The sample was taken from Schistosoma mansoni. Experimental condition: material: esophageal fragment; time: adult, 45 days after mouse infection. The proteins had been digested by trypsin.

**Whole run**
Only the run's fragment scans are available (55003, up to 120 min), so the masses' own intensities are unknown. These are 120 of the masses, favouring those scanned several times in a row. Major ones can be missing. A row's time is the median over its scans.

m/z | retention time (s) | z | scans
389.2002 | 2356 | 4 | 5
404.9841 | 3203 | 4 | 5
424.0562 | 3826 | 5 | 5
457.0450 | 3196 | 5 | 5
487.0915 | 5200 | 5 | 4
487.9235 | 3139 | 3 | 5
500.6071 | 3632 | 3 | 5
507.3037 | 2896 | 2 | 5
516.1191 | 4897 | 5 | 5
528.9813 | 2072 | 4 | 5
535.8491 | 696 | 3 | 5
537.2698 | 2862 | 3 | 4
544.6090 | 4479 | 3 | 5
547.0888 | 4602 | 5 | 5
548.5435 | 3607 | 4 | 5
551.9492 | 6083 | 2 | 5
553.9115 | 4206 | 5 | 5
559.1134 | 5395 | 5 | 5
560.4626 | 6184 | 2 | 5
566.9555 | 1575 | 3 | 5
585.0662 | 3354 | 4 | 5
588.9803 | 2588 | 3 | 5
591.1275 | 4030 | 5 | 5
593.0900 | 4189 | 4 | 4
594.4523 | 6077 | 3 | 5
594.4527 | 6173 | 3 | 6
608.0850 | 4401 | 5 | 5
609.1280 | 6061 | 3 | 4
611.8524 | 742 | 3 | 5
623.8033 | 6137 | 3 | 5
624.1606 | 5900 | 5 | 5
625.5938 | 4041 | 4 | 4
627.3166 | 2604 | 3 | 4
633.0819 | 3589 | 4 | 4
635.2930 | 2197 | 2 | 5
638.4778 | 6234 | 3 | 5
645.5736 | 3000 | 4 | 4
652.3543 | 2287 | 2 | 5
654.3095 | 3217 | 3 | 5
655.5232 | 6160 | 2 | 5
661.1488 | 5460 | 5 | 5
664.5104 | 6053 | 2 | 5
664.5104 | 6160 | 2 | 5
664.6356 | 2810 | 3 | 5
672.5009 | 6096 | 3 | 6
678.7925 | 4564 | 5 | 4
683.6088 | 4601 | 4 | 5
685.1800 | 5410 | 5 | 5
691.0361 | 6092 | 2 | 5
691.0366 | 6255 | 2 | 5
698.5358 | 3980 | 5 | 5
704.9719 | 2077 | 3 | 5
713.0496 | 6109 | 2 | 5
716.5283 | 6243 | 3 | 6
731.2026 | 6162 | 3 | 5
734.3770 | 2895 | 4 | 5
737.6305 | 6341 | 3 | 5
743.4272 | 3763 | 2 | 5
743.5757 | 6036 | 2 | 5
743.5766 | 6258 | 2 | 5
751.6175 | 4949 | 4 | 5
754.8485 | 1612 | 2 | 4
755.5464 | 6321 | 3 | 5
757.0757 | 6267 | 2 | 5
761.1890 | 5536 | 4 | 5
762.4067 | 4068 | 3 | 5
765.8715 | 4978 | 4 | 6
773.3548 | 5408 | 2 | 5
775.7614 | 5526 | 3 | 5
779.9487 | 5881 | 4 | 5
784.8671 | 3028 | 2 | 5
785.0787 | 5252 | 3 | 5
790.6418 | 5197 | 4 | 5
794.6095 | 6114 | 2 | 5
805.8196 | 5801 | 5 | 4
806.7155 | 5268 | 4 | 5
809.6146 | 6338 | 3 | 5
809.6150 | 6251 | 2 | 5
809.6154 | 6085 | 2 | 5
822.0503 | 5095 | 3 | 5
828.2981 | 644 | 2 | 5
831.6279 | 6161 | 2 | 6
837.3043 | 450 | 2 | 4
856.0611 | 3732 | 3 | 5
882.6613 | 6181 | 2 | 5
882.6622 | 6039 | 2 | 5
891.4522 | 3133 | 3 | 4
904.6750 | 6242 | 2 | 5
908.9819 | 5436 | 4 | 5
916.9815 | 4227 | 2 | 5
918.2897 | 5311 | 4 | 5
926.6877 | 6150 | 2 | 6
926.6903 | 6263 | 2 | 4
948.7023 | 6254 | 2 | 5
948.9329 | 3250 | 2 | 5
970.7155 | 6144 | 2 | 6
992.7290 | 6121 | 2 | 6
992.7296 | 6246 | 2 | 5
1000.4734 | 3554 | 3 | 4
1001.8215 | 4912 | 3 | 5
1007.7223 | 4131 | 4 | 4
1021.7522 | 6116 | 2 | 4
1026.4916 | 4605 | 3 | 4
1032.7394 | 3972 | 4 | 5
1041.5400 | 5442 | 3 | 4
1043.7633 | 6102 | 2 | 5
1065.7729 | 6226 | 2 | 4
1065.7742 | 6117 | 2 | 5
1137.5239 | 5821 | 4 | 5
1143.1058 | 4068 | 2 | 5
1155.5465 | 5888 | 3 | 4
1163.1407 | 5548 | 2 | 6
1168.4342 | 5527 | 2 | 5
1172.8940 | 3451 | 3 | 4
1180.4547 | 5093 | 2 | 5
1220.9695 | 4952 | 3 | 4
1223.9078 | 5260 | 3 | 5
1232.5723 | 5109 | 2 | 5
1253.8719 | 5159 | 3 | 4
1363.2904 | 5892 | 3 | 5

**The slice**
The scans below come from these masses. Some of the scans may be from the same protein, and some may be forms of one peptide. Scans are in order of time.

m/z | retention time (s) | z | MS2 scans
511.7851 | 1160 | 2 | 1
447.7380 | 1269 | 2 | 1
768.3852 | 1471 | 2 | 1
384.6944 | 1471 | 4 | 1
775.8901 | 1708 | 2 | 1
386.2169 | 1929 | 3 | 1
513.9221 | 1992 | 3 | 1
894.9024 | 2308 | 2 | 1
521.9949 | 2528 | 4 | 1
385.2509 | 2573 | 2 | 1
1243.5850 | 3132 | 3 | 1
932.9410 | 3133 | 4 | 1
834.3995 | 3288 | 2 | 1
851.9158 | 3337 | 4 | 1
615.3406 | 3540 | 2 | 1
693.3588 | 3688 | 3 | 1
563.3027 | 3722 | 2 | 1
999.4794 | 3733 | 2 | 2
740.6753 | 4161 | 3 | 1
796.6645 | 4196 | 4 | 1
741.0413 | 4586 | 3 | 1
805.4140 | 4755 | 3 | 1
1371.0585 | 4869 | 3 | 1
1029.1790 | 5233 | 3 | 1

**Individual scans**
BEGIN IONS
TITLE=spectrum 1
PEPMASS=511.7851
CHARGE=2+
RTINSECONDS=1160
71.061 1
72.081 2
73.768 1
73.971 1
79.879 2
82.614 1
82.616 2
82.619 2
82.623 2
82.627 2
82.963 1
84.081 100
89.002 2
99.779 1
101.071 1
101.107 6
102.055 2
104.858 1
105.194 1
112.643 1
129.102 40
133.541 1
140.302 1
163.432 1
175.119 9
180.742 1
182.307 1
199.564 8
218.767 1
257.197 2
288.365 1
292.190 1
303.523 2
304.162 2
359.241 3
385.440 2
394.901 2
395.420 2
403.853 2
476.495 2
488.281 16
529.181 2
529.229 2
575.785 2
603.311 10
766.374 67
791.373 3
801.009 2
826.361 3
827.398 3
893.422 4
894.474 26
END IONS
Explained peaks: 175.119 [y1 +R], 359.241 [y3 +LA], 488.281 [y4 +E], 603.311 [y5 +D], 766.374 [y6 +Y], 894.474 [y7 +K], 257.197 [b2 +KK], 101.107 [a1], 84.081 [immonium K-17], 102.055 [immonium E]
Best match: KKYDELAR
Probability correct: 0.99
Also possible: none
Source protein: Ubiquitin conjugating enzyme E2, putative (G4LZZ8)

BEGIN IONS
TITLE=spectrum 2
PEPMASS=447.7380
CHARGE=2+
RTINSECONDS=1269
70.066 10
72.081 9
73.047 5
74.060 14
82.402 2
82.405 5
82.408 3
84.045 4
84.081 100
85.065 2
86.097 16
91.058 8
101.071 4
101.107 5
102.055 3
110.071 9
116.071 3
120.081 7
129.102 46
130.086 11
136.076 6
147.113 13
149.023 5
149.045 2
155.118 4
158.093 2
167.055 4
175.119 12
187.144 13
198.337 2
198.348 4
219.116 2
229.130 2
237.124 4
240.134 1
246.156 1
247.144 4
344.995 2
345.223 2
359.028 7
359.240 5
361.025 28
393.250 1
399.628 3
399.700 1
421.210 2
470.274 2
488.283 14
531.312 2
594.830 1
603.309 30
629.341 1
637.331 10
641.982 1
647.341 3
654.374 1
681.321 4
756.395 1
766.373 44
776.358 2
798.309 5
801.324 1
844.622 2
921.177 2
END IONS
Against scan 1, this peptide measures about 128.09 Da lighter. Shared peaks include scan 1's y1, y3, y4, y5 and y6.
Explained peaks: 175.119 [y1 +R], 246.156 [y2 +A], 359.240 [y3 +L], 488.283 [y4 +E], 603.309 [y5 +D], 766.373 [y6 +Y], 158.093 [y1-17], 229.130 [y2-17], 470.274 [y4-18], 101.107 [a1], 84.045 [immonium E-18], 84.081 [immonium K-17], 86.097 [immonium L/I], 102.055 [immonium E], 136.076 [immonium Y]
Best match: KYDELAR
Probability correct: 0.99
Also possible: none
Source protein: Ubiquitin conjugating enzyme E2, putative (G4LZZ8)

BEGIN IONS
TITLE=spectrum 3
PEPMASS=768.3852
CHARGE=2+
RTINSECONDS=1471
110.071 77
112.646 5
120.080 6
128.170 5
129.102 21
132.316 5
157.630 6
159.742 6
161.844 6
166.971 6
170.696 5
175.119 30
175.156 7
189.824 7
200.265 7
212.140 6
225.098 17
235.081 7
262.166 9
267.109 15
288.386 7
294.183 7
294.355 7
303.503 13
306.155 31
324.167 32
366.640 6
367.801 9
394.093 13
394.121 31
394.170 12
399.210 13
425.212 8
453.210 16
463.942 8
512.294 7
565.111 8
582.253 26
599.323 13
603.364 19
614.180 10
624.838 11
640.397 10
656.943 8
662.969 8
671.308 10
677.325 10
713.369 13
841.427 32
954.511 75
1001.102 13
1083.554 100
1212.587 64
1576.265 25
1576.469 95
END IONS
Explained peaks: 175.119 [y1 +R], 399.210 [y3 +SH], 512.294 [y4 +L], 599.323 [y5 +S], 713.369 [y6 +N], 841.427 [y7 +Q], 954.511 [y8 +L], 1083.554 [y9 +E], 1212.587 [y10 +E], 324.167 [b3 +VSH], 453.210 [b4 +E], 582.253 [b5 +E], 306.155 [b3-18], 677.325 [b6-18], 425.212 [a4], 225.098 [internal SH], 267.109 [internal HE], 110.071 [immonium H]
Best match: VSHEELQNSLSHR
Probability correct: 0.99
Also possible: none
Source protein: Large ribosomal subunit protein eL6 (A0A5K4FBP0)

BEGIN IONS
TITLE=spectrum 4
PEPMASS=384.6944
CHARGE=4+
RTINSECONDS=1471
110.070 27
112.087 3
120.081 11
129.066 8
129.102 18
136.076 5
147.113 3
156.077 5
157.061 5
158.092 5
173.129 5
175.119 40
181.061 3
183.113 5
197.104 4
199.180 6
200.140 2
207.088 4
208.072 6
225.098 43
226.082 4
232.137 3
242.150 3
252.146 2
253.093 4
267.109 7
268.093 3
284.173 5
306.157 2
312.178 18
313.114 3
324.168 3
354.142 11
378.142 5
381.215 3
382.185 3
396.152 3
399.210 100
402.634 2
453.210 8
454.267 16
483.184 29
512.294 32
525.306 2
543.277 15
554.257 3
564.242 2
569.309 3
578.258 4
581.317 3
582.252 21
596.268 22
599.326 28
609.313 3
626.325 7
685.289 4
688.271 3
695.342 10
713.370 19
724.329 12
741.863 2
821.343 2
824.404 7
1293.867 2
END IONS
Same neutral mass as scan 3, at another charge and at about the same time. The peaks in common include scan 3's b3, b4, b5, y1, y3, y4, y5 and y6.
Explained peaks: 175.119 [y1 +R], 312.178 [y2 +H], 399.210 [y3 +S], 512.294 [y4 +L], 599.326 [y5 +S], 713.370 [y6 +N], 324.168 [b3 +VSH], 453.210 [b4 +E], 582.252 [b5 +E], 695.342 [b6 +L], 158.092 [y1-17], 382.185 [y3-17], 581.317 [y5-18], 824.404 [y7-17], 306.157 [b3-18], 564.242 [b5-18], 554.257 [a5], 197.104 [internal SH-28], 207.088 [internal SH-18], 225.098 [internal SH], 242.150 [internal LQ], 267.109 [internal HE], 354.142 [internal SHE], 378.142 [internal HEE-18], 396.152 [internal HEE], 483.184 [internal SHEE], 110.070 [immonium H], 112.087 [immonium R-17]
Best match: VSHEELQNSLSHR
Probability correct: 0.99
Also possible: none
Source protein: Large ribosomal subunit protein eL6 (A0A5K4FBP0)

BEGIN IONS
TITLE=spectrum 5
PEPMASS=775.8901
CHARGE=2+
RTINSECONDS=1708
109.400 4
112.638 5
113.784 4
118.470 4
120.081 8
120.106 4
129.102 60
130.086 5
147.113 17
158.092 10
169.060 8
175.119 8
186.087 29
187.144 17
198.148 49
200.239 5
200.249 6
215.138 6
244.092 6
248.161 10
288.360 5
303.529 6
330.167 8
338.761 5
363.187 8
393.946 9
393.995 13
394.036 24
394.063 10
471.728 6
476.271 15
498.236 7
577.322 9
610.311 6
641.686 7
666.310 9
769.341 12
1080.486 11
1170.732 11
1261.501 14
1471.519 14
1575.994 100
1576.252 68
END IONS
Explained peaks: 147.113 [y1 +K], 248.161 [y2 +T], 363.187 [y3 +D], 476.271 [y4 +I], 577.322 [y5 +T], 1080.486 [y9], 215.138 [b2 +TL], 129.102 [y1-18], 130.086 [y1-17], 187.144 [a2]
Best match: TLKQNEEMTIDTK
Probability correct: 0.99
Also possible: none
Source protein: Large ribosomal subunit protein eL6 (A0A5K4FBP0)

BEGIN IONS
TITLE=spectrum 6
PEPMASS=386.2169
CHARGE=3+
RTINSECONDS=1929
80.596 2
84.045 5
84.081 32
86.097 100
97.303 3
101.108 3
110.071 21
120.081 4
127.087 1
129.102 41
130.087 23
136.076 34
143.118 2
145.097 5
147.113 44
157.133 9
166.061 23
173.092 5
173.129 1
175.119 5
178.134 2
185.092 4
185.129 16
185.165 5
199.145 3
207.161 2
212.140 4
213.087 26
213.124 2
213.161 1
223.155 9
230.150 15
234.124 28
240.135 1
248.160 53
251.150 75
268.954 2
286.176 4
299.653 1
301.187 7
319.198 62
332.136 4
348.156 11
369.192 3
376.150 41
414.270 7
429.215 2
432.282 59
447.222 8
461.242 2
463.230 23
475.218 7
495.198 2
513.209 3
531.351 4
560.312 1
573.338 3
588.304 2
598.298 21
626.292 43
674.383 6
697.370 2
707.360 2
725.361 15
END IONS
Explained peaks: 147.113 [y1 +K], 248.160 [y2 +T], 319.198 [y3 +A], 432.282 [y4 +I], 531.351 [y5 +V], 251.150 [b2 +IH], 463.230 [b4 +PD], 626.292 [b5 +Y], 725.361 [b6 +V], 129.102 [y1-18], 130.087 [y1-17], 230.150 [y2-18], 301.187 [y3-18], 414.270 [y4-18], 223.155 [a2], 598.298 [a5], 697.370 [a6], 145.097 [internal AT-28], 157.133 [internal IA-28], 173.092 [internal AT], 185.092 [internal PD-28], 185.129 [internal IA], 185.165 [internal VI-28], 213.087 [internal PD], 213.161 [internal VI], 286.176 [internal IAT], 376.150 [internal PDY], 475.218 [internal PDYV], 513.209 [internal HPDY], 588.304 [internal PDYVI], 84.081 [immonium K-17], 86.097 [immonium L/I], 101.108 [immonium K], 110.071 [immonium H], 136.076 [immonium Y]
Best match: IHPDYVIATK
Probability correct: 0.99
Also possible: none
Source protein: Large ribosomal subunit protein eL6 (A0A5K4FBP0)

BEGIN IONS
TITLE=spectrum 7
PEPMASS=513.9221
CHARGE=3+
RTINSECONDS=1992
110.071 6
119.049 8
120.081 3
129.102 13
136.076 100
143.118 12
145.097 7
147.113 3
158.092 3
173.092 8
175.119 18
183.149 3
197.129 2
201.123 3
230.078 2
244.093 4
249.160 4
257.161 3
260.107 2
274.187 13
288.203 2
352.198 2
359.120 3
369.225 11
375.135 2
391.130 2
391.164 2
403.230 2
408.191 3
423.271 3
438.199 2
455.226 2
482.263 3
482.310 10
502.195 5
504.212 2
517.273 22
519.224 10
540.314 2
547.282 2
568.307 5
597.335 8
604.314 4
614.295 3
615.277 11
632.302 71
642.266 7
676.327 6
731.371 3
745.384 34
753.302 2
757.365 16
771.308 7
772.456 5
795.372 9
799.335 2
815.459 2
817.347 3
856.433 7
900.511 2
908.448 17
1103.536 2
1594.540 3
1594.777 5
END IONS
Explained peaks: 175.119 [y1 +R], 274.187 [y2 +V], 403.230 [y3 +E], 517.273 [y4 +N], 745.384 [y6 +ID], 391.164 [b3 +KM(+15.99)D], 519.224 [b4 +Q], 632.302 [b5 +I], 795.372 [b6 +Y], 908.448 [b7 +I], 158.092 [y1-17], 257.161 [y2-17], 455.226 [b4-64], 502.195 [b4-17], 568.307 [b5-64], 614.295 [b5-18], 615.277 [b5-17], 731.371 [b6-64], 604.314 [a5], 230.078 [internal DN], 244.093 [internal DQ], 359.120 [internal DNE], 391.130 [internal M(+15.99)DQ], 504.212 [internal M(+15.99)DQI], 136.076 [immonium Y]
Best match: KM(+15.99)DQIYIDNEVR
Probability correct: 0.99
Also possible: none
Source protein: Large ribosomal subunit protein eL6 (A0A5K4FBP0)
Probable co-eluting peptide: TAVC(+57.02)DIPPR, 2+, precursor 514.76. Ions: 173.092 [b2], 369.225 [y3], 482.310 [y4], 597.335 [y5], 757.365 [y6], 856.433 [y7]

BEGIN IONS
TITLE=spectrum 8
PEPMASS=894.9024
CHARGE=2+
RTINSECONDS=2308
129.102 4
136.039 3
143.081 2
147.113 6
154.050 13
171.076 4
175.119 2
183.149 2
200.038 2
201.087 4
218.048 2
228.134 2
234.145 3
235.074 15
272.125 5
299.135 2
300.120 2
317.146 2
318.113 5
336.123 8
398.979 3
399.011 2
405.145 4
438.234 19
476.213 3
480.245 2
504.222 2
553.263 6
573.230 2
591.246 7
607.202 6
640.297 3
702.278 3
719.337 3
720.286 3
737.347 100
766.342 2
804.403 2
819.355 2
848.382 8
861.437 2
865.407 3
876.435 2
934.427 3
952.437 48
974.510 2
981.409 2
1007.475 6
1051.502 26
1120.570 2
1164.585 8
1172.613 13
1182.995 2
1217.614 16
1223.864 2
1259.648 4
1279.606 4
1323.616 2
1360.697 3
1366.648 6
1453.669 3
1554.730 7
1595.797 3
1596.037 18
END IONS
Explained peaks: 147.113 [y1 +K], 234.145 [y2 +S], 438.234 [y4 +GF], 553.263 [y5 +D], 640.297 [y6 +S], 737.347 [y7 +P], 865.407 [y8 +Q], 952.437 [y9 +S], 1051.502 [y10 +V], 1164.585 [y11 +L], 1279.606 [y12 +D], 1366.648 [y13 +S], 1453.669 [y14 +S], 1554.730 [y15 +T], 235.074 [b2 +SM(+15.99)], 336.123 [b3 +T], 129.102 [y1-18], 719.337 [y7-18], 848.382 [y8-17], 934.427 [y9-18], 171.076 [b2-64], 272.125 [b3-64], 318.113 [b3-18], 405.145 [b4-18], 607.202 [b6-18], 720.286 [b7-18], 819.355 [b8-18], 300.120 [internal PSD]
Best match: SM(+15.99)TSSDLVSQPSDGFSK
Probability correct: 0.99
Also possible: none
Source protein: Large ribosomal subunit protein eL6 (A0A5K4FBP0)

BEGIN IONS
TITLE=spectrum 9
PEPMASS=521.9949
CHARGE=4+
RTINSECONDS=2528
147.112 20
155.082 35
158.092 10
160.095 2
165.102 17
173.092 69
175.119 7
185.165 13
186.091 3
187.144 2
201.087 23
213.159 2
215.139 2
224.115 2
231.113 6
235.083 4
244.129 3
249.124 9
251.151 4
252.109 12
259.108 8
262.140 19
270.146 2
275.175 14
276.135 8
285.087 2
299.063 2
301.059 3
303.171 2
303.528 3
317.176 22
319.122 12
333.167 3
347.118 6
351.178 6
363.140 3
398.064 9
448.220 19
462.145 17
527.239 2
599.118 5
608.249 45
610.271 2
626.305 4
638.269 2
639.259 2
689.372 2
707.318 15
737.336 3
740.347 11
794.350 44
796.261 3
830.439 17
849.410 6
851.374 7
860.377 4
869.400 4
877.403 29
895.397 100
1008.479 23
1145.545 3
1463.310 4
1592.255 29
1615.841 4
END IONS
Explained peaks: 147.112 [y1 +K], 262.140 [y2 +D], 448.220 [y3 +W], 608.249 [y4 +C(+57.02)], 707.318 [y5 +V], 794.350 [y6 +S], 895.397 [y7 +T], 1008.479 [y8 +L], 1145.545 [y9 +H], 201.087 [b2 +AE], 244.129 [y2-18], 173.092 [a2], 187.144 [internal LT-28], 215.139 [internal LT], 224.115 [internal NH-28], 251.151 [internal HL], 252.109 [internal NH], 276.135 [internal FQ], 319.122 [internal C(+57.02)W-28], 347.118 [internal C(+57.02)W], 351.178 [internal NHV], 462.145 [internal C(+57.02)WD], 527.239 [internal FQNH]
Best match: AEFQNHVNHLTSVC(+57.02)WDK
Probability correct: 0.99
Also possible: none
Source protein: Mitochondrial import inner membrane translocase subunit (A0A5K4F8L2)

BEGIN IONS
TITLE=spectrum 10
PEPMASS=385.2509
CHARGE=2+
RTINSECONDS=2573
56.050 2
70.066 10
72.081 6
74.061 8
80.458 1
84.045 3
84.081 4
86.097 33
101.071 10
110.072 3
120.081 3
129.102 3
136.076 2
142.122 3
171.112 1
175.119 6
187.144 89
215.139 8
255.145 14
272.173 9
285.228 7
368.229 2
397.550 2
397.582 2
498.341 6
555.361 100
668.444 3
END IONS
Explained peaks: 175.119 [y1 +R], 272.173 [y2 +P], 498.341 [y4 +LI], 555.361 [y5 +G], 668.444 [y6 +L], 215.139 [b2 +TL], 255.145 [y2-17], 368.229 [y3-17], 74.061 [a1], 187.144 [a2], 171.112 [internal LG], 70.066 [immonium P], 86.097 [immonium L/I]
Best match: TLGLIPR
Probability correct: 0.99
Also possible: none
Source protein: Large ribosomal subunit protein eL6 (A0A5K4FBP0)

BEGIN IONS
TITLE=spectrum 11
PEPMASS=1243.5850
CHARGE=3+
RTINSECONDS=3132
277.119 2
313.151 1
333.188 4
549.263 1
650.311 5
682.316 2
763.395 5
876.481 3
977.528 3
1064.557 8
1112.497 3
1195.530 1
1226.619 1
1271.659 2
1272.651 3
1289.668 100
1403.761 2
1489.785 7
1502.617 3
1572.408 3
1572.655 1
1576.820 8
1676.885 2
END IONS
Explained peaks: 333.188 [y3 +ASR], 549.263 [y5 +TD], 650.311 [y6 +T], 763.395 [y7 +I], 876.481 [y8 +I], 977.528 [y9 +T], 1064.557 [y10 +S], 1289.668 [y12 +PQ], 1489.785 [y14 +SI], 1576.820 [y15 +S], 682.316 [b6], 1112.497 [b10], 1502.617 [b13 +TC(+57.02)E], 1271.659 [y12-18], 1272.651 [y12-17], 1195.530 [b11-18], 277.119 [internal FE], 313.151 [internal PQS]
Best match: TVESHQNTTNTC(+57.02)ESTSFEVSSIPQSTIITTDASR
Probability correct: 0.90
Also possible: none
Source protein: Large ribosomal subunit protein eL6 (A0A5K4FBP0)

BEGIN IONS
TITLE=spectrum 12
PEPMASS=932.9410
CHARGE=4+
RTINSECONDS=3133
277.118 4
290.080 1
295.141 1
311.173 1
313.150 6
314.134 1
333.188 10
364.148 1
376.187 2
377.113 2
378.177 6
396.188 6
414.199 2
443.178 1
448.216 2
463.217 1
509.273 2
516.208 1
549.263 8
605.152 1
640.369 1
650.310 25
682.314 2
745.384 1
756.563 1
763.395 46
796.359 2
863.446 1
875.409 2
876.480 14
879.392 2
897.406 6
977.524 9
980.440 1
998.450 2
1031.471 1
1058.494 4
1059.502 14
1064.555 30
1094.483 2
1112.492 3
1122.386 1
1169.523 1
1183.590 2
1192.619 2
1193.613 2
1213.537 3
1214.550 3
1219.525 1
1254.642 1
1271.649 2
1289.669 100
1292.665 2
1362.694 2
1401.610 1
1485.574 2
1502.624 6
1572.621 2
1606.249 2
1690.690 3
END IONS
The same neutral mass as scan 11, in a different charge state and at about the same time. Shared peaks include that scan's y3, y5, y6, y7, y8, y9, y10 and y12.
Explained peaks: 333.188 [y3 +ASR], 448.216 [y4 +D], 549.263 [y5 +T], 650.310 [y6 +T], 763.395 [y7 +I], 876.480 [y8 +I], 977.524 [y9 +T], 1064.555 [y10 +S], 1192.619 [y11 +Q], 1289.669 [y12 +P], 682.314 [b6], 796.359 [b7 +N], 897.406 [b8 +T], 998.450 [b9 +T], 1112.492 [b10 +N], 1213.537 [b11 +T], 1502.624 [b13 +C(+57.02)E], 1690.690 [b15 +ST], 1271.649 [y12-18], 879.392 [b8-18], 980.440 [b9-18], 1094.483 [b10-18], 1485.574 [b13-17], 1572.621 [b14-17], 277.118 [internal FE], 290.080 [internal C(+57.02)E], 295.141 [internal PQS-18], 313.150 [internal PQS], 364.148 [internal SFE], 376.187 [internal FEV], 377.113 [internal C(+57.02)ES], 414.199 [internal PQST], 463.217 [internal SFEV], 640.369 [internal PQSTII], 1193.613 [y11 M+1], 1214.550 [b11 M+1]
Best match: TVESHQNTTNTC(+57.02)ESTSFEVSSIPQSTIITTDASR
Probability correct: 0.90
Also possible: none
Source protein: Large ribosomal subunit protein eL6 (A0A5K4FBP0)

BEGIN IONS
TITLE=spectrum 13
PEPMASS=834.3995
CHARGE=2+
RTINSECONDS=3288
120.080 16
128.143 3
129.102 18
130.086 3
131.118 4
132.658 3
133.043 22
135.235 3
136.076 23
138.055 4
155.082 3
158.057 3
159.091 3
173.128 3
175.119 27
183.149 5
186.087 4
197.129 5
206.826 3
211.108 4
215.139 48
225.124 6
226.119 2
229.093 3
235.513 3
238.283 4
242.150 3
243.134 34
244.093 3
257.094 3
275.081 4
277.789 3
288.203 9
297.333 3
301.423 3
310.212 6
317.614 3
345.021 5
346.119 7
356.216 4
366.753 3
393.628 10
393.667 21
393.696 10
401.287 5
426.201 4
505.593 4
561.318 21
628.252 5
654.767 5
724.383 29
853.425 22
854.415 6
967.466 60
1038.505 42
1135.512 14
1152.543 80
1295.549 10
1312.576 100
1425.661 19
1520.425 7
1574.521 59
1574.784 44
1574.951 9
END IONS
Explained peaks: 175.119 [y1 +R], 288.203 [y2 +L], 401.287 [y3 +L], 561.318 [y4 +C(+57.02)], 724.383 [y5 +Y], 853.425 [y6 +E], 967.466 [y7 +N], 1038.505 [y8 +A], 1152.543 [y9 +N], 1312.576 [y10 +C(+57.02)], 1425.661 [y11 +I], 243.134 [b2 +EL], 356.216 [b3 +I], 1135.512 [y9-17], 1295.549 [y10-17], 225.124 [b2-18], 215.139 [a2], 186.087 [internal NA], 244.093 [internal NE], 275.081 [internal C(+57.02)N], 346.119 [internal C(+57.02)NA], 133.043 [immonium C(cam)], 136.076 [immonium Y]
Best match: ELIC(+57.02)NANEYC(+57.02)LLR
Probability correct: 0.99
Also possible: none
Source protein: Putative follistatin (A0A3Q0KKK5)

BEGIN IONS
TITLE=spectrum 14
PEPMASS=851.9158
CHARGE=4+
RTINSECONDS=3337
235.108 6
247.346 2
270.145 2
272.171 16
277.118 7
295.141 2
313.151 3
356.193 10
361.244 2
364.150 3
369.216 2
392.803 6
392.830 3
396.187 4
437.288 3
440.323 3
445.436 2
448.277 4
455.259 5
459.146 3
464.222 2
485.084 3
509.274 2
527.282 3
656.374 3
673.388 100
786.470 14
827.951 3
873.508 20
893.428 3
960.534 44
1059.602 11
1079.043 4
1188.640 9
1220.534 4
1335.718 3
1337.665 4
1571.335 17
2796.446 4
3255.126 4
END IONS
Explained peaks: 361.244 [y3 +TIK], 448.277 [y4 +S], 673.388 [y6 +PQ], 786.470 [y7 +I], 873.508 [y8 +S], 960.534 [y9 +S], 1059.602 [y10 +V], 1188.640 [y11 +E], 1335.718 [y12 +F], 356.193 [b3 +NIQ], 455.259 [b4 +V], 509.274 [b5-17], 235.108 [internal SF], 277.118 [internal FE], 295.141 [internal PQS-18], 313.151 [internal PQS], 364.150 [internal SFE], 527.282 [internal PQSTI]
Best match: NIQVADNHENTTNTSELTSFEVSSIPQSTIK
Probability correct: 0.90
Also possible: none
Source protein: Large ribosomal subunit protein eL6 (A0A5K4FBP0)

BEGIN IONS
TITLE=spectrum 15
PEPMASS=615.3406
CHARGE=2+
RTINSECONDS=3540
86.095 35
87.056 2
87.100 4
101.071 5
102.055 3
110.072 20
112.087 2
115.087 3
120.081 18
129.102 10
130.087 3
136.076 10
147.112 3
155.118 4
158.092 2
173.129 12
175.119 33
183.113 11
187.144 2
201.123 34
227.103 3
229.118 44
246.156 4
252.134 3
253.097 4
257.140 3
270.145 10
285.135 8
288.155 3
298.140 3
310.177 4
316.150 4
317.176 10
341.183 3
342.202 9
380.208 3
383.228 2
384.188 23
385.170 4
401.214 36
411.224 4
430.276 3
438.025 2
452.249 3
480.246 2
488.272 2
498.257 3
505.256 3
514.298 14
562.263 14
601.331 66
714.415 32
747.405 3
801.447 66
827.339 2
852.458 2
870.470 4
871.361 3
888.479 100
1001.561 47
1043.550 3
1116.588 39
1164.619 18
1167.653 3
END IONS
Explained peaks: 175.119 [y1 +R], 401.214 [y3 +PE], 514.298 [y4 +L], 601.331 [y5 +S], 714.415 [y6 +L], 801.447 [y7 +S], 888.479 [y8 +S], 1001.561 [y9 +L], 1116.588 [y10 +D], 229.118 [b2 +ID], 342.202 [b3 +L], 158.092 [y1-17], 384.188 [y3-17], 870.470 [y8-18], 411.224 [b4-18], 498.257 [b5-18], 201.123 [a2], 227.103 [internal PE], 270.145 [internal LSS-18], 288.155 [internal LSS], 298.140 [internal DLS-18], 316.150 [internal DLS], 86.095 [immonium L/I], 102.055 [immonium E], 112.087 [immonium R-17]
Best match: IDLSSLSLPER
Probability correct: 0.99
Also possible: none
Source protein: Large ribosomal subunit protein eL6 (A0A5K4FBP0)

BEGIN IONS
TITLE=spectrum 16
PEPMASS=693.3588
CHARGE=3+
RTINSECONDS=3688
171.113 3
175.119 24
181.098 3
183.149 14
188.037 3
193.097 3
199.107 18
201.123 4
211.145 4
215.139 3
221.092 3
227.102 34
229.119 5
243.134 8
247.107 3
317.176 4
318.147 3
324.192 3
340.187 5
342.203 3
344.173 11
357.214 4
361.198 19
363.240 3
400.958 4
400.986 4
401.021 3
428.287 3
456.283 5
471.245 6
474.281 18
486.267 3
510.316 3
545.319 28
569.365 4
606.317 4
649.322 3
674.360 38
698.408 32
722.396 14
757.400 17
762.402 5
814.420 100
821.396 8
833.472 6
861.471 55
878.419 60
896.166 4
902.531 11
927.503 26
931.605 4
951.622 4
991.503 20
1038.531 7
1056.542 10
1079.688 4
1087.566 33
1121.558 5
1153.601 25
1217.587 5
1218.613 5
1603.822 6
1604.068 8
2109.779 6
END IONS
Explained peaks: 175.119 [y1 +R], 361.198 [y2 +W], 474.281 [y3 +I], 545.319 [y4 +A], 674.360 [y5 +E], 821.396 [y6 +M(+15.99)], 878.419 [y7 +G], 991.503 [y8 +L], 1217.587 [y10 +PE], 357.214 [b3 +KVE], 456.283 [b4 +V], 569.365 [b5 +L], 698.408 [b6 +E], 861.471 [b7 +Y], 1087.566 [b9 +PE], 344.173 [y2-17], 757.400 [y6-64], 814.420 [y7-64], 927.503 [y8-64], 1056.542 [y9-64], 1153.601 [y10-64], 211.145 [b2-17], 340.187 [b3-17], 428.287 [a4], 833.472 [a7], 171.113 [internal LG], 199.107 [internal PE-28], 201.123 [internal VE-28], 215.139 [internal LE-28], 227.102 [internal PE], 229.119 [internal VE], 243.134 [internal LE], 318.147 [internal LGM(+15.99)], 324.192 [internal EVL-18], 342.203 [internal EVL], 471.245 [internal EVLE]
Best match: KVEVLEYPELGM(+15.99)EAIWR
Probability correct: 0.99
Also possible: none
Source protein: fumarate hydratase (G4VB23)

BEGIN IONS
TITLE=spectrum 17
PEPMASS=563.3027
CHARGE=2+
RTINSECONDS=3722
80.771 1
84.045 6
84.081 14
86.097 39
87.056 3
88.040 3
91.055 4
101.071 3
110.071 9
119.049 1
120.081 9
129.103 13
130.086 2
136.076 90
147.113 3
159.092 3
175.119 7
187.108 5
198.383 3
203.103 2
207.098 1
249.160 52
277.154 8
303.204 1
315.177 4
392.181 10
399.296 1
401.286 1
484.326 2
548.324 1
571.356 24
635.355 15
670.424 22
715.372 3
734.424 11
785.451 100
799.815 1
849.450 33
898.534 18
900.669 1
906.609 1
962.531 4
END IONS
Explained peaks: 175.119 [y1 +R], 401.286 [y3 +LL], 548.324 [y4 +M(+15.99)], 635.355 [y5 +S], 734.424 [y6 +V], 849.450 [y7 +D], 962.531 [y8 +L], 277.154 [b2 +YL], 392.181 [b3 +D], 484.326 [y4-64], 571.356 [y5-64], 670.424 [y6-64], 785.451 [y7-64], 898.534 [y8-64], 249.160 [a2], 187.108 [internal VS], 86.097 [immonium L/I], 88.040 [immonium D], 136.076 [immonium Y]
Best match: YLDVSM(+15.99)LLR
Probability correct: 0.99
Also possible: none
Source protein: Mitochondrial import inner membrane translocase subunit (A0A5K4F8L2)

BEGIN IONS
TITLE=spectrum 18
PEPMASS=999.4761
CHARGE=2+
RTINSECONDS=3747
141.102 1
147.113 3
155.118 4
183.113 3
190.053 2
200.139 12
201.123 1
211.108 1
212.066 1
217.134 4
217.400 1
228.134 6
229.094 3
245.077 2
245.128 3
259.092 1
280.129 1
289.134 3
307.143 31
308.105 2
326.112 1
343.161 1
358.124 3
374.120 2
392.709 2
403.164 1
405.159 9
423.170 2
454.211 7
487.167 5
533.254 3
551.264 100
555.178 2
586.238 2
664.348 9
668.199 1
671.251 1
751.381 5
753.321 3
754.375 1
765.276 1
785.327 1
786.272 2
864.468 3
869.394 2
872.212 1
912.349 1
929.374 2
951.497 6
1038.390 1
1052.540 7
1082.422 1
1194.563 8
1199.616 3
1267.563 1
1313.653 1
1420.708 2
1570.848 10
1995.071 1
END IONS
Explained peaks: 147.113 [y1 +K], 307.143 [y2 +C(+57.02)], 454.211 [y3 +F], 551.264 [y4 +P], 664.348 [y5 +I], 751.381 [y6 +S], 864.468 [y7 +L], 951.497 [y8 +S], 1052.540 [y9 +T], 1199.616 [y10 +F], 1313.653 [y11 +N], 228.134 [b2 +NI], 343.161 [b3 +D], 289.134 [y2-18], 533.254 [y4-18], 211.108 [b2-17], 929.374 [b8-17], 200.139 [a2], 183.113 [internal SL-18], 201.123 [internal SL], 217.134 [internal PF-28], 229.094 [internal NN], 245.128 [internal PF], 308.105 [internal FC(+57.02)], 405.159 [internal PFC(+57.02)]
Best match: NIDNNNNFTSLSIPFC(+57.02)K
Probability correct: 0.99
Also possible: none
Source protein: Large ribosomal subunit protein eL6 (A0A5K4FBP0)

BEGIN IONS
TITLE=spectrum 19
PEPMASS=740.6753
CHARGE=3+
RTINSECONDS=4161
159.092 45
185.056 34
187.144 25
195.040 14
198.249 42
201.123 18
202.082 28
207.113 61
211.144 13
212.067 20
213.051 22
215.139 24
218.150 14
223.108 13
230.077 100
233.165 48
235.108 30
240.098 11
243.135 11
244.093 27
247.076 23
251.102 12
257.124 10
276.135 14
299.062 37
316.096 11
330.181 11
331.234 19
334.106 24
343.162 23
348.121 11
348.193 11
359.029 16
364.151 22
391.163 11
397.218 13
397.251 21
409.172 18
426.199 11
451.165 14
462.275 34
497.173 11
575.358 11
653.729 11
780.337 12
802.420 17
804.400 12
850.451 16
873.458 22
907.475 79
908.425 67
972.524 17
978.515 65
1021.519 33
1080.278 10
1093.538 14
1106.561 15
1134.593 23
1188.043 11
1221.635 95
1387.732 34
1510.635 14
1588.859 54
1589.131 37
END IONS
Explained peaks: 218.150 [y2 +AK], 331.234 [y3 +L], 462.275 [y4 +M], 575.358 [y5 +I], 397.218 [y7^2 +SM], 850.451 [y8 +G], 907.475 [y9 +G], 978.515 [y10 +A], 1106.561 [y11 +Q], 247.076 [b2 +MD], 334.106 [b3 +S], 497.173 [b4 +Y], 201.123 [y2-17], 316.096 [b3-18], 202.082 [internal GGS], 257.124 [internal QAG], 343.162 [internal VDQ], 391.163 [internal DQF]
Best match: MDSYVDQFQQAGGSMIMLAK
Probability correct: 0.99
Also possible: none
Source protein: fumarate hydratase (G4VB23)

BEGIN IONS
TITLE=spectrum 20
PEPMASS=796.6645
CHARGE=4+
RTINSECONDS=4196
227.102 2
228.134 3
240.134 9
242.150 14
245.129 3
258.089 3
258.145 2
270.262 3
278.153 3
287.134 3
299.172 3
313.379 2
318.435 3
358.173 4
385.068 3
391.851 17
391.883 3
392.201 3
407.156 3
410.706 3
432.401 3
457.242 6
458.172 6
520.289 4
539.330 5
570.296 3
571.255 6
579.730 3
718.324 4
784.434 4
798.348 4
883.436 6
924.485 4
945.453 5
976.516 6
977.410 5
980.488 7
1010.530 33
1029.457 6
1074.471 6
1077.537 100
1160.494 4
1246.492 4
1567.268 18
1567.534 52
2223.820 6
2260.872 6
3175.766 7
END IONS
Explained peaks: 520.289 [y4], 883.436 [y7 +YAE], 980.488 [y8 +P], 1077.537 [y9 +P], 287.134 [b3 +ASQ], 358.173 [b4 +A], 457.242 [b5 +V], 976.516 [b9], 570.296 [b10^2 +Y], 299.172 [internal QAV], 392.201 [internal PFF], 407.156 [internal YQD], 798.348 [internal PFFYQD]
Best match: ASQAVKPFFYQDILQLEKPPYAETPFR
Probability correct: 0.90
Also possible: none
Source protein: fumarate hydratase (G4VB23)

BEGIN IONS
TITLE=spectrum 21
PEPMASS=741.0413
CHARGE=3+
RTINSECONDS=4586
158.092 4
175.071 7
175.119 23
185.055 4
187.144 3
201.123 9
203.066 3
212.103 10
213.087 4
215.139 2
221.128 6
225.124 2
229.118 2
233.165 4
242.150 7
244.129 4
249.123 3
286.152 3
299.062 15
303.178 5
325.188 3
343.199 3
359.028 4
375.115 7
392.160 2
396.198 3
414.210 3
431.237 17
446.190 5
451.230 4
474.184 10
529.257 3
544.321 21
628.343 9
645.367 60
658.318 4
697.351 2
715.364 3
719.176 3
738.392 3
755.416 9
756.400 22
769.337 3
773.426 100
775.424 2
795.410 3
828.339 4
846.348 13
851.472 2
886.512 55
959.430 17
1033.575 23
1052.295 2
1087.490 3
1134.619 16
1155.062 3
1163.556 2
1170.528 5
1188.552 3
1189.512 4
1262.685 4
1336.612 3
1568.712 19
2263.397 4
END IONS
Explained peaks: 175.119 [y1 +R], 303.178 [y2 +Q], 431.237 [y3 +Q], 544.321 [y4 +I], 645.367 [y5 +T], 773.426 [y6 +Q], 886.512 [y7 +I], 1033.575 [y8 +F], 1134.619 [y9 +T], 1262.685 [y10 +Q], 203.066 [b2 +DS], 375.115 [b4 +DG], 474.184 [b5 +V], 846.348 [b8 +DKE], 959.430 [b9 +L], 1087.490 [b10 +Q], 158.092 [y1-17], 286.152 [y2-17], 414.210 [y3-17], 628.343 [y5-17], 755.416 [y6-18], 756.400 [y6-17], 185.055 [b2-18], 828.339 [b8-18], 1170.528 [b11-18], 175.071 [a2], 446.190 [a5], 187.144 [internal TI-28], 215.139 [internal TI], 221.128 [internal TF-28], 242.150 [internal LQ], 244.129 [internal DK], 249.123 [internal TF], 343.199 [internal VDK]
Best match: DSDGVDKELQTFIQTIQQR
Probability correct: 0.99
Also possible: none
Source protein: Mitochondrial import inner membrane translocase subunit (A0A5K4F8L2)

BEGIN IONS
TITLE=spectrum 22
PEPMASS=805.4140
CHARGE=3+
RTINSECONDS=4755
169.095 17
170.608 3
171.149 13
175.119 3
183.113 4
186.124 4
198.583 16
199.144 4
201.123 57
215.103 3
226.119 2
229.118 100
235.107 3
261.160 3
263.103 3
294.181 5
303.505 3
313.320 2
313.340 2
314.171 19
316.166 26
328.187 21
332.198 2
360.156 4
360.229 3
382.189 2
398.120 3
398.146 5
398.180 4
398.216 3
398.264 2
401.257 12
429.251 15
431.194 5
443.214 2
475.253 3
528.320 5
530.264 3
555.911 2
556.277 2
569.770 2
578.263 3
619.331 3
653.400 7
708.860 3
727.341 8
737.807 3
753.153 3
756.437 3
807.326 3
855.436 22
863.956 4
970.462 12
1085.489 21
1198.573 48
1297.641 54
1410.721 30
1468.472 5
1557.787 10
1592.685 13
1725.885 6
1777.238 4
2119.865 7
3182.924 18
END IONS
Explained peaks: 294.181 [y2 +FK], 556.277 [y4 +DF], 727.341 [y6 +GN], 855.436 [y7 +K], 970.462 [y8 +D], 1085.489 [y9 +D], 1198.573 [y10 +I], 1297.641 [y11 +V], 1410.721 [y12 +I], 1557.787 [y13 +F], 1725.885 [y15 +PA], 229.118 [b2 +VE], 328.187 [b3 +V], 863.956 [b16-18^2], 201.123 [a2], 171.149 [internal VV-28], 186.124 [internal KG], 199.144 [internal VV], 215.103 [internal VD], 235.107 [internal DF-28], 261.160 [internal FI], 263.103 [internal DF], 314.171 [internal VVD], 316.166 [internal FPA], 332.198 [internal AFI], 360.156 [internal DFP], 360.229 [internal FIV], 429.251 [internal PAFI], 431.194 [internal DFPA], 443.214 [internal EVVD], 528.320 [internal PAFIV]
Best match: VEVVDFPAFIVIDDKGNDFFK
Probability correct: 0.99
Also possible: none
Source protein: fumarate hydratase (G4VB23)

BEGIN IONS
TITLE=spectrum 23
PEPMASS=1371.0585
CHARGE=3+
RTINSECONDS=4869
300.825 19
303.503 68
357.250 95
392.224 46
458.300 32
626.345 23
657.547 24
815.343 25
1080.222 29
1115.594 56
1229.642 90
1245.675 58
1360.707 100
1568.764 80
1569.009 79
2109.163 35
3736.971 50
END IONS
Explained peaks: 357.250 [y3 +LPK], 1115.594 [y10], 1229.642 [y11 +N], 1245.675 [b11], 1360.707 [b12 +D]
Best match: (-17.03)-QKPNTPLEQIIDPINSQSINLINQSINQQSNSTILPK
Probability correct: 0.60
Also possible: none
Source protein: Large ribosomal subunit protein eL6 (A0A5K4FBP0), if the peptide is right

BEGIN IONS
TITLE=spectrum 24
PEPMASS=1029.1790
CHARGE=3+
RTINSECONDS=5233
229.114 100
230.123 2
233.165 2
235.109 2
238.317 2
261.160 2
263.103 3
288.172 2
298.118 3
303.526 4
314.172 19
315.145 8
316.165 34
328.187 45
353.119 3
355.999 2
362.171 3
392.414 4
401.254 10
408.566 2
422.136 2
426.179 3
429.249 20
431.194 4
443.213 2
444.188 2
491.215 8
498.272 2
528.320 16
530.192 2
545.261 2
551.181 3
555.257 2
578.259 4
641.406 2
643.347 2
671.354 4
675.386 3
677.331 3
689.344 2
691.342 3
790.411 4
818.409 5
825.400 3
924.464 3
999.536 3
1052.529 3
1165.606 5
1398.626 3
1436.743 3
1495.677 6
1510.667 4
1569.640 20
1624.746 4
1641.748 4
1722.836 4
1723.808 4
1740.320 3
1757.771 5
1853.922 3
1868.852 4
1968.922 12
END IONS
Compared with scan 22, the neutral mass is about 671.30 Da heavier. Shared peaks include scan 22's b2 and b3. Moved by the same mass: scan 22's y6 to 1398.626 (y11 here), y8 to 1641.748 (y13 here), y11 to 1968.922 (y16 here).
Explained peaks: 818.409 [y6], 1398.626 [y11], 1641.748 [y13 +DK], 1968.922 [y16 +VID], 229.114 [b2 +VE], 328.187 [b3 +V], 689.344 [b6 +VDF], 1624.746 [y13-17], 1052.529 [b19-17^2], 233.165 [internal FI-28], 235.109 [internal DF-28], 261.160 [internal FI], 263.103 [internal DF], 314.172 [internal VVD], 315.145 [internal WQ], 316.165 [internal FPA], 362.171 [internal VDF], 426.179 [internal EWQ-18], 429.249 [internal PAFI], 431.194 [internal DFPA], 443.213 [internal EVVD], 444.188 [internal EWQ]
Best match: VEVVDFPAFIVIDDKGNDFFKEWQVE
Probability correct: 0.90
Also possible: none
Source protein: fumarate hydratase (G4VB23)

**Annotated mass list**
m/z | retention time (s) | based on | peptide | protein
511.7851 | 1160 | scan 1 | KKYDELAR | Ubiquitin conjugating enzyme E2, putative (G4LZZ8)
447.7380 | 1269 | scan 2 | KYDELAR | Ubiquitin conjugating enzyme E2, putative (G4LZZ8)
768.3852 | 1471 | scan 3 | VSHEELQNSLSHR | Large ribosomal subunit protein eL6 (A0A5K4FBP0)
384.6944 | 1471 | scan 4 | VSHEELQNSLSHR | Large ribosomal subunit protein eL6 (A0A5K4FBP0)
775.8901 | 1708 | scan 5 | TLKQNEEMTIDTK | Large ribosomal subunit protein eL6 (A0A5K4FBP0)
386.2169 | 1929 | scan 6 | IHPDYVIATK | Large ribosomal subunit protein eL6 (A0A5K4FBP0)
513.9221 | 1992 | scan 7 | KM(+15.99)DQIYIDNEVR | Large ribosomal subunit protein eL6 (A0A5K4FBP0)
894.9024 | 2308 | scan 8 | SM(+15.99)TSSDLVSQPSDGFSK | Large ribosomal subunit protein eL6 (A0A5K4FBP0)
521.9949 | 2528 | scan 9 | AEFQNHVNHLTSVC(+57.02)WDK | Mitochondrial import inner membrane translocase subunit (A0A5K4F8L2)
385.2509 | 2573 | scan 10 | TLGLIPR | Large ribosomal subunit protein eL6 (A0A5K4FBP0)
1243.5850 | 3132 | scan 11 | TVESHQNTTNTC(+57.02)ESTSFEVSSIPQSTIITTDASR | Large ribosomal subunit protein eL6 (A0A5K4FBP0)
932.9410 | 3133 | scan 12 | TVESHQNTTNTC(+57.02)ESTSFEVSSIPQSTIITTDASR | Large ribosomal subunit protein eL6 (A0A5K4FBP0)
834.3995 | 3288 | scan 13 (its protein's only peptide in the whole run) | ELIC(+57.02)NANEYC(+57.02)LLR | Putative follistatin (A0A3Q0KKK5) (rests on one peptide)
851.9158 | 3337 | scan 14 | NIQVADNHENTTNTSELTSFEVSSIPQSTIK | Large ribosomal subunit protein eL6 (A0A5K4FBP0)
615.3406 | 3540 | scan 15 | IDLSSLSLPER | Large ribosomal subunit protein eL6 (A0A5K4FBP0)
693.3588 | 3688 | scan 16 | KVEVLEYPELGM(+15.99)EAIWR | fumarate hydratase (G4VB23)
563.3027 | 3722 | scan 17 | YLDVSM(+15.99)LLR | Mitochondrial import inner membrane translocase subunit (A0A5K4F8L2)
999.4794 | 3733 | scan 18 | NIDNNNNFTSLSIPFC(+57.02)K | Large ribosomal subunit protein eL6 (A0A5K4FBP0)
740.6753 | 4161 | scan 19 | MDSYVDQFQQAGGSMIMLAK | fumarate hydratase (G4VB23)
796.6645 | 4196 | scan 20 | ASQAVKPFFYQDILQLEKPPYAETPFR | fumarate hydratase (G4VB23)
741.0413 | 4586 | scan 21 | DSDGVDKELQTFIQTIQQR | Mitochondrial import inner membrane translocase subunit (A0A5K4F8L2)
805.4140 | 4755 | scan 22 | VEVVDFPAFIVIDDKGNDFFK | fumarate hydratase (G4VB23)
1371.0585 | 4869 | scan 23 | (-17.03)-QKPNTPLEQIIDPINSQSINLINQSINQQSNSTILPK (uncertain) | Large ribosomal subunit protein eL6 (A0A5K4FBP0), if the peptide is right
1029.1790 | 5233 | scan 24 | VEVVDFPAFIVIDDKGNDFFKEWQVE | fumarate hydratase (G4VB23)

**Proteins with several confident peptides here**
- Scans 1 and 2: 2 peptides of Ubiquitin conjugating enzyme E2, putative (G4LZZ8). These scans cover residues 132-139 of its 149 residues.
- Scans 3, 4, 5, 6, 7, 8, 10, 11, 12, 14, 15 and 18: 10 peptides of Large ribosomal subunit protein eL6 (A0A5K4FBP0). These scans cover residues 61-67, 309-321, 846-879, 987-1017, 1045-1061, 1114-1130, 1135-1147, 1318-1327, 1330-1340 and 1387-1398 of its 1431 residues. Scan 23 may belong here too.
- Scans 9, 17 and 21: 3 peptides of Mitochondrial import inner membrane translocase subunit (A0A5K4F8L2). These scans cover residues 13-48 and 73-81 of its 93 residues.
- Scans 16, 19, 20, 22 and 24: 5 peptides of fumarate hydratase (G4VB23). These scans cover residues 25-51, 473-492 and 528-570 of its 570 residues.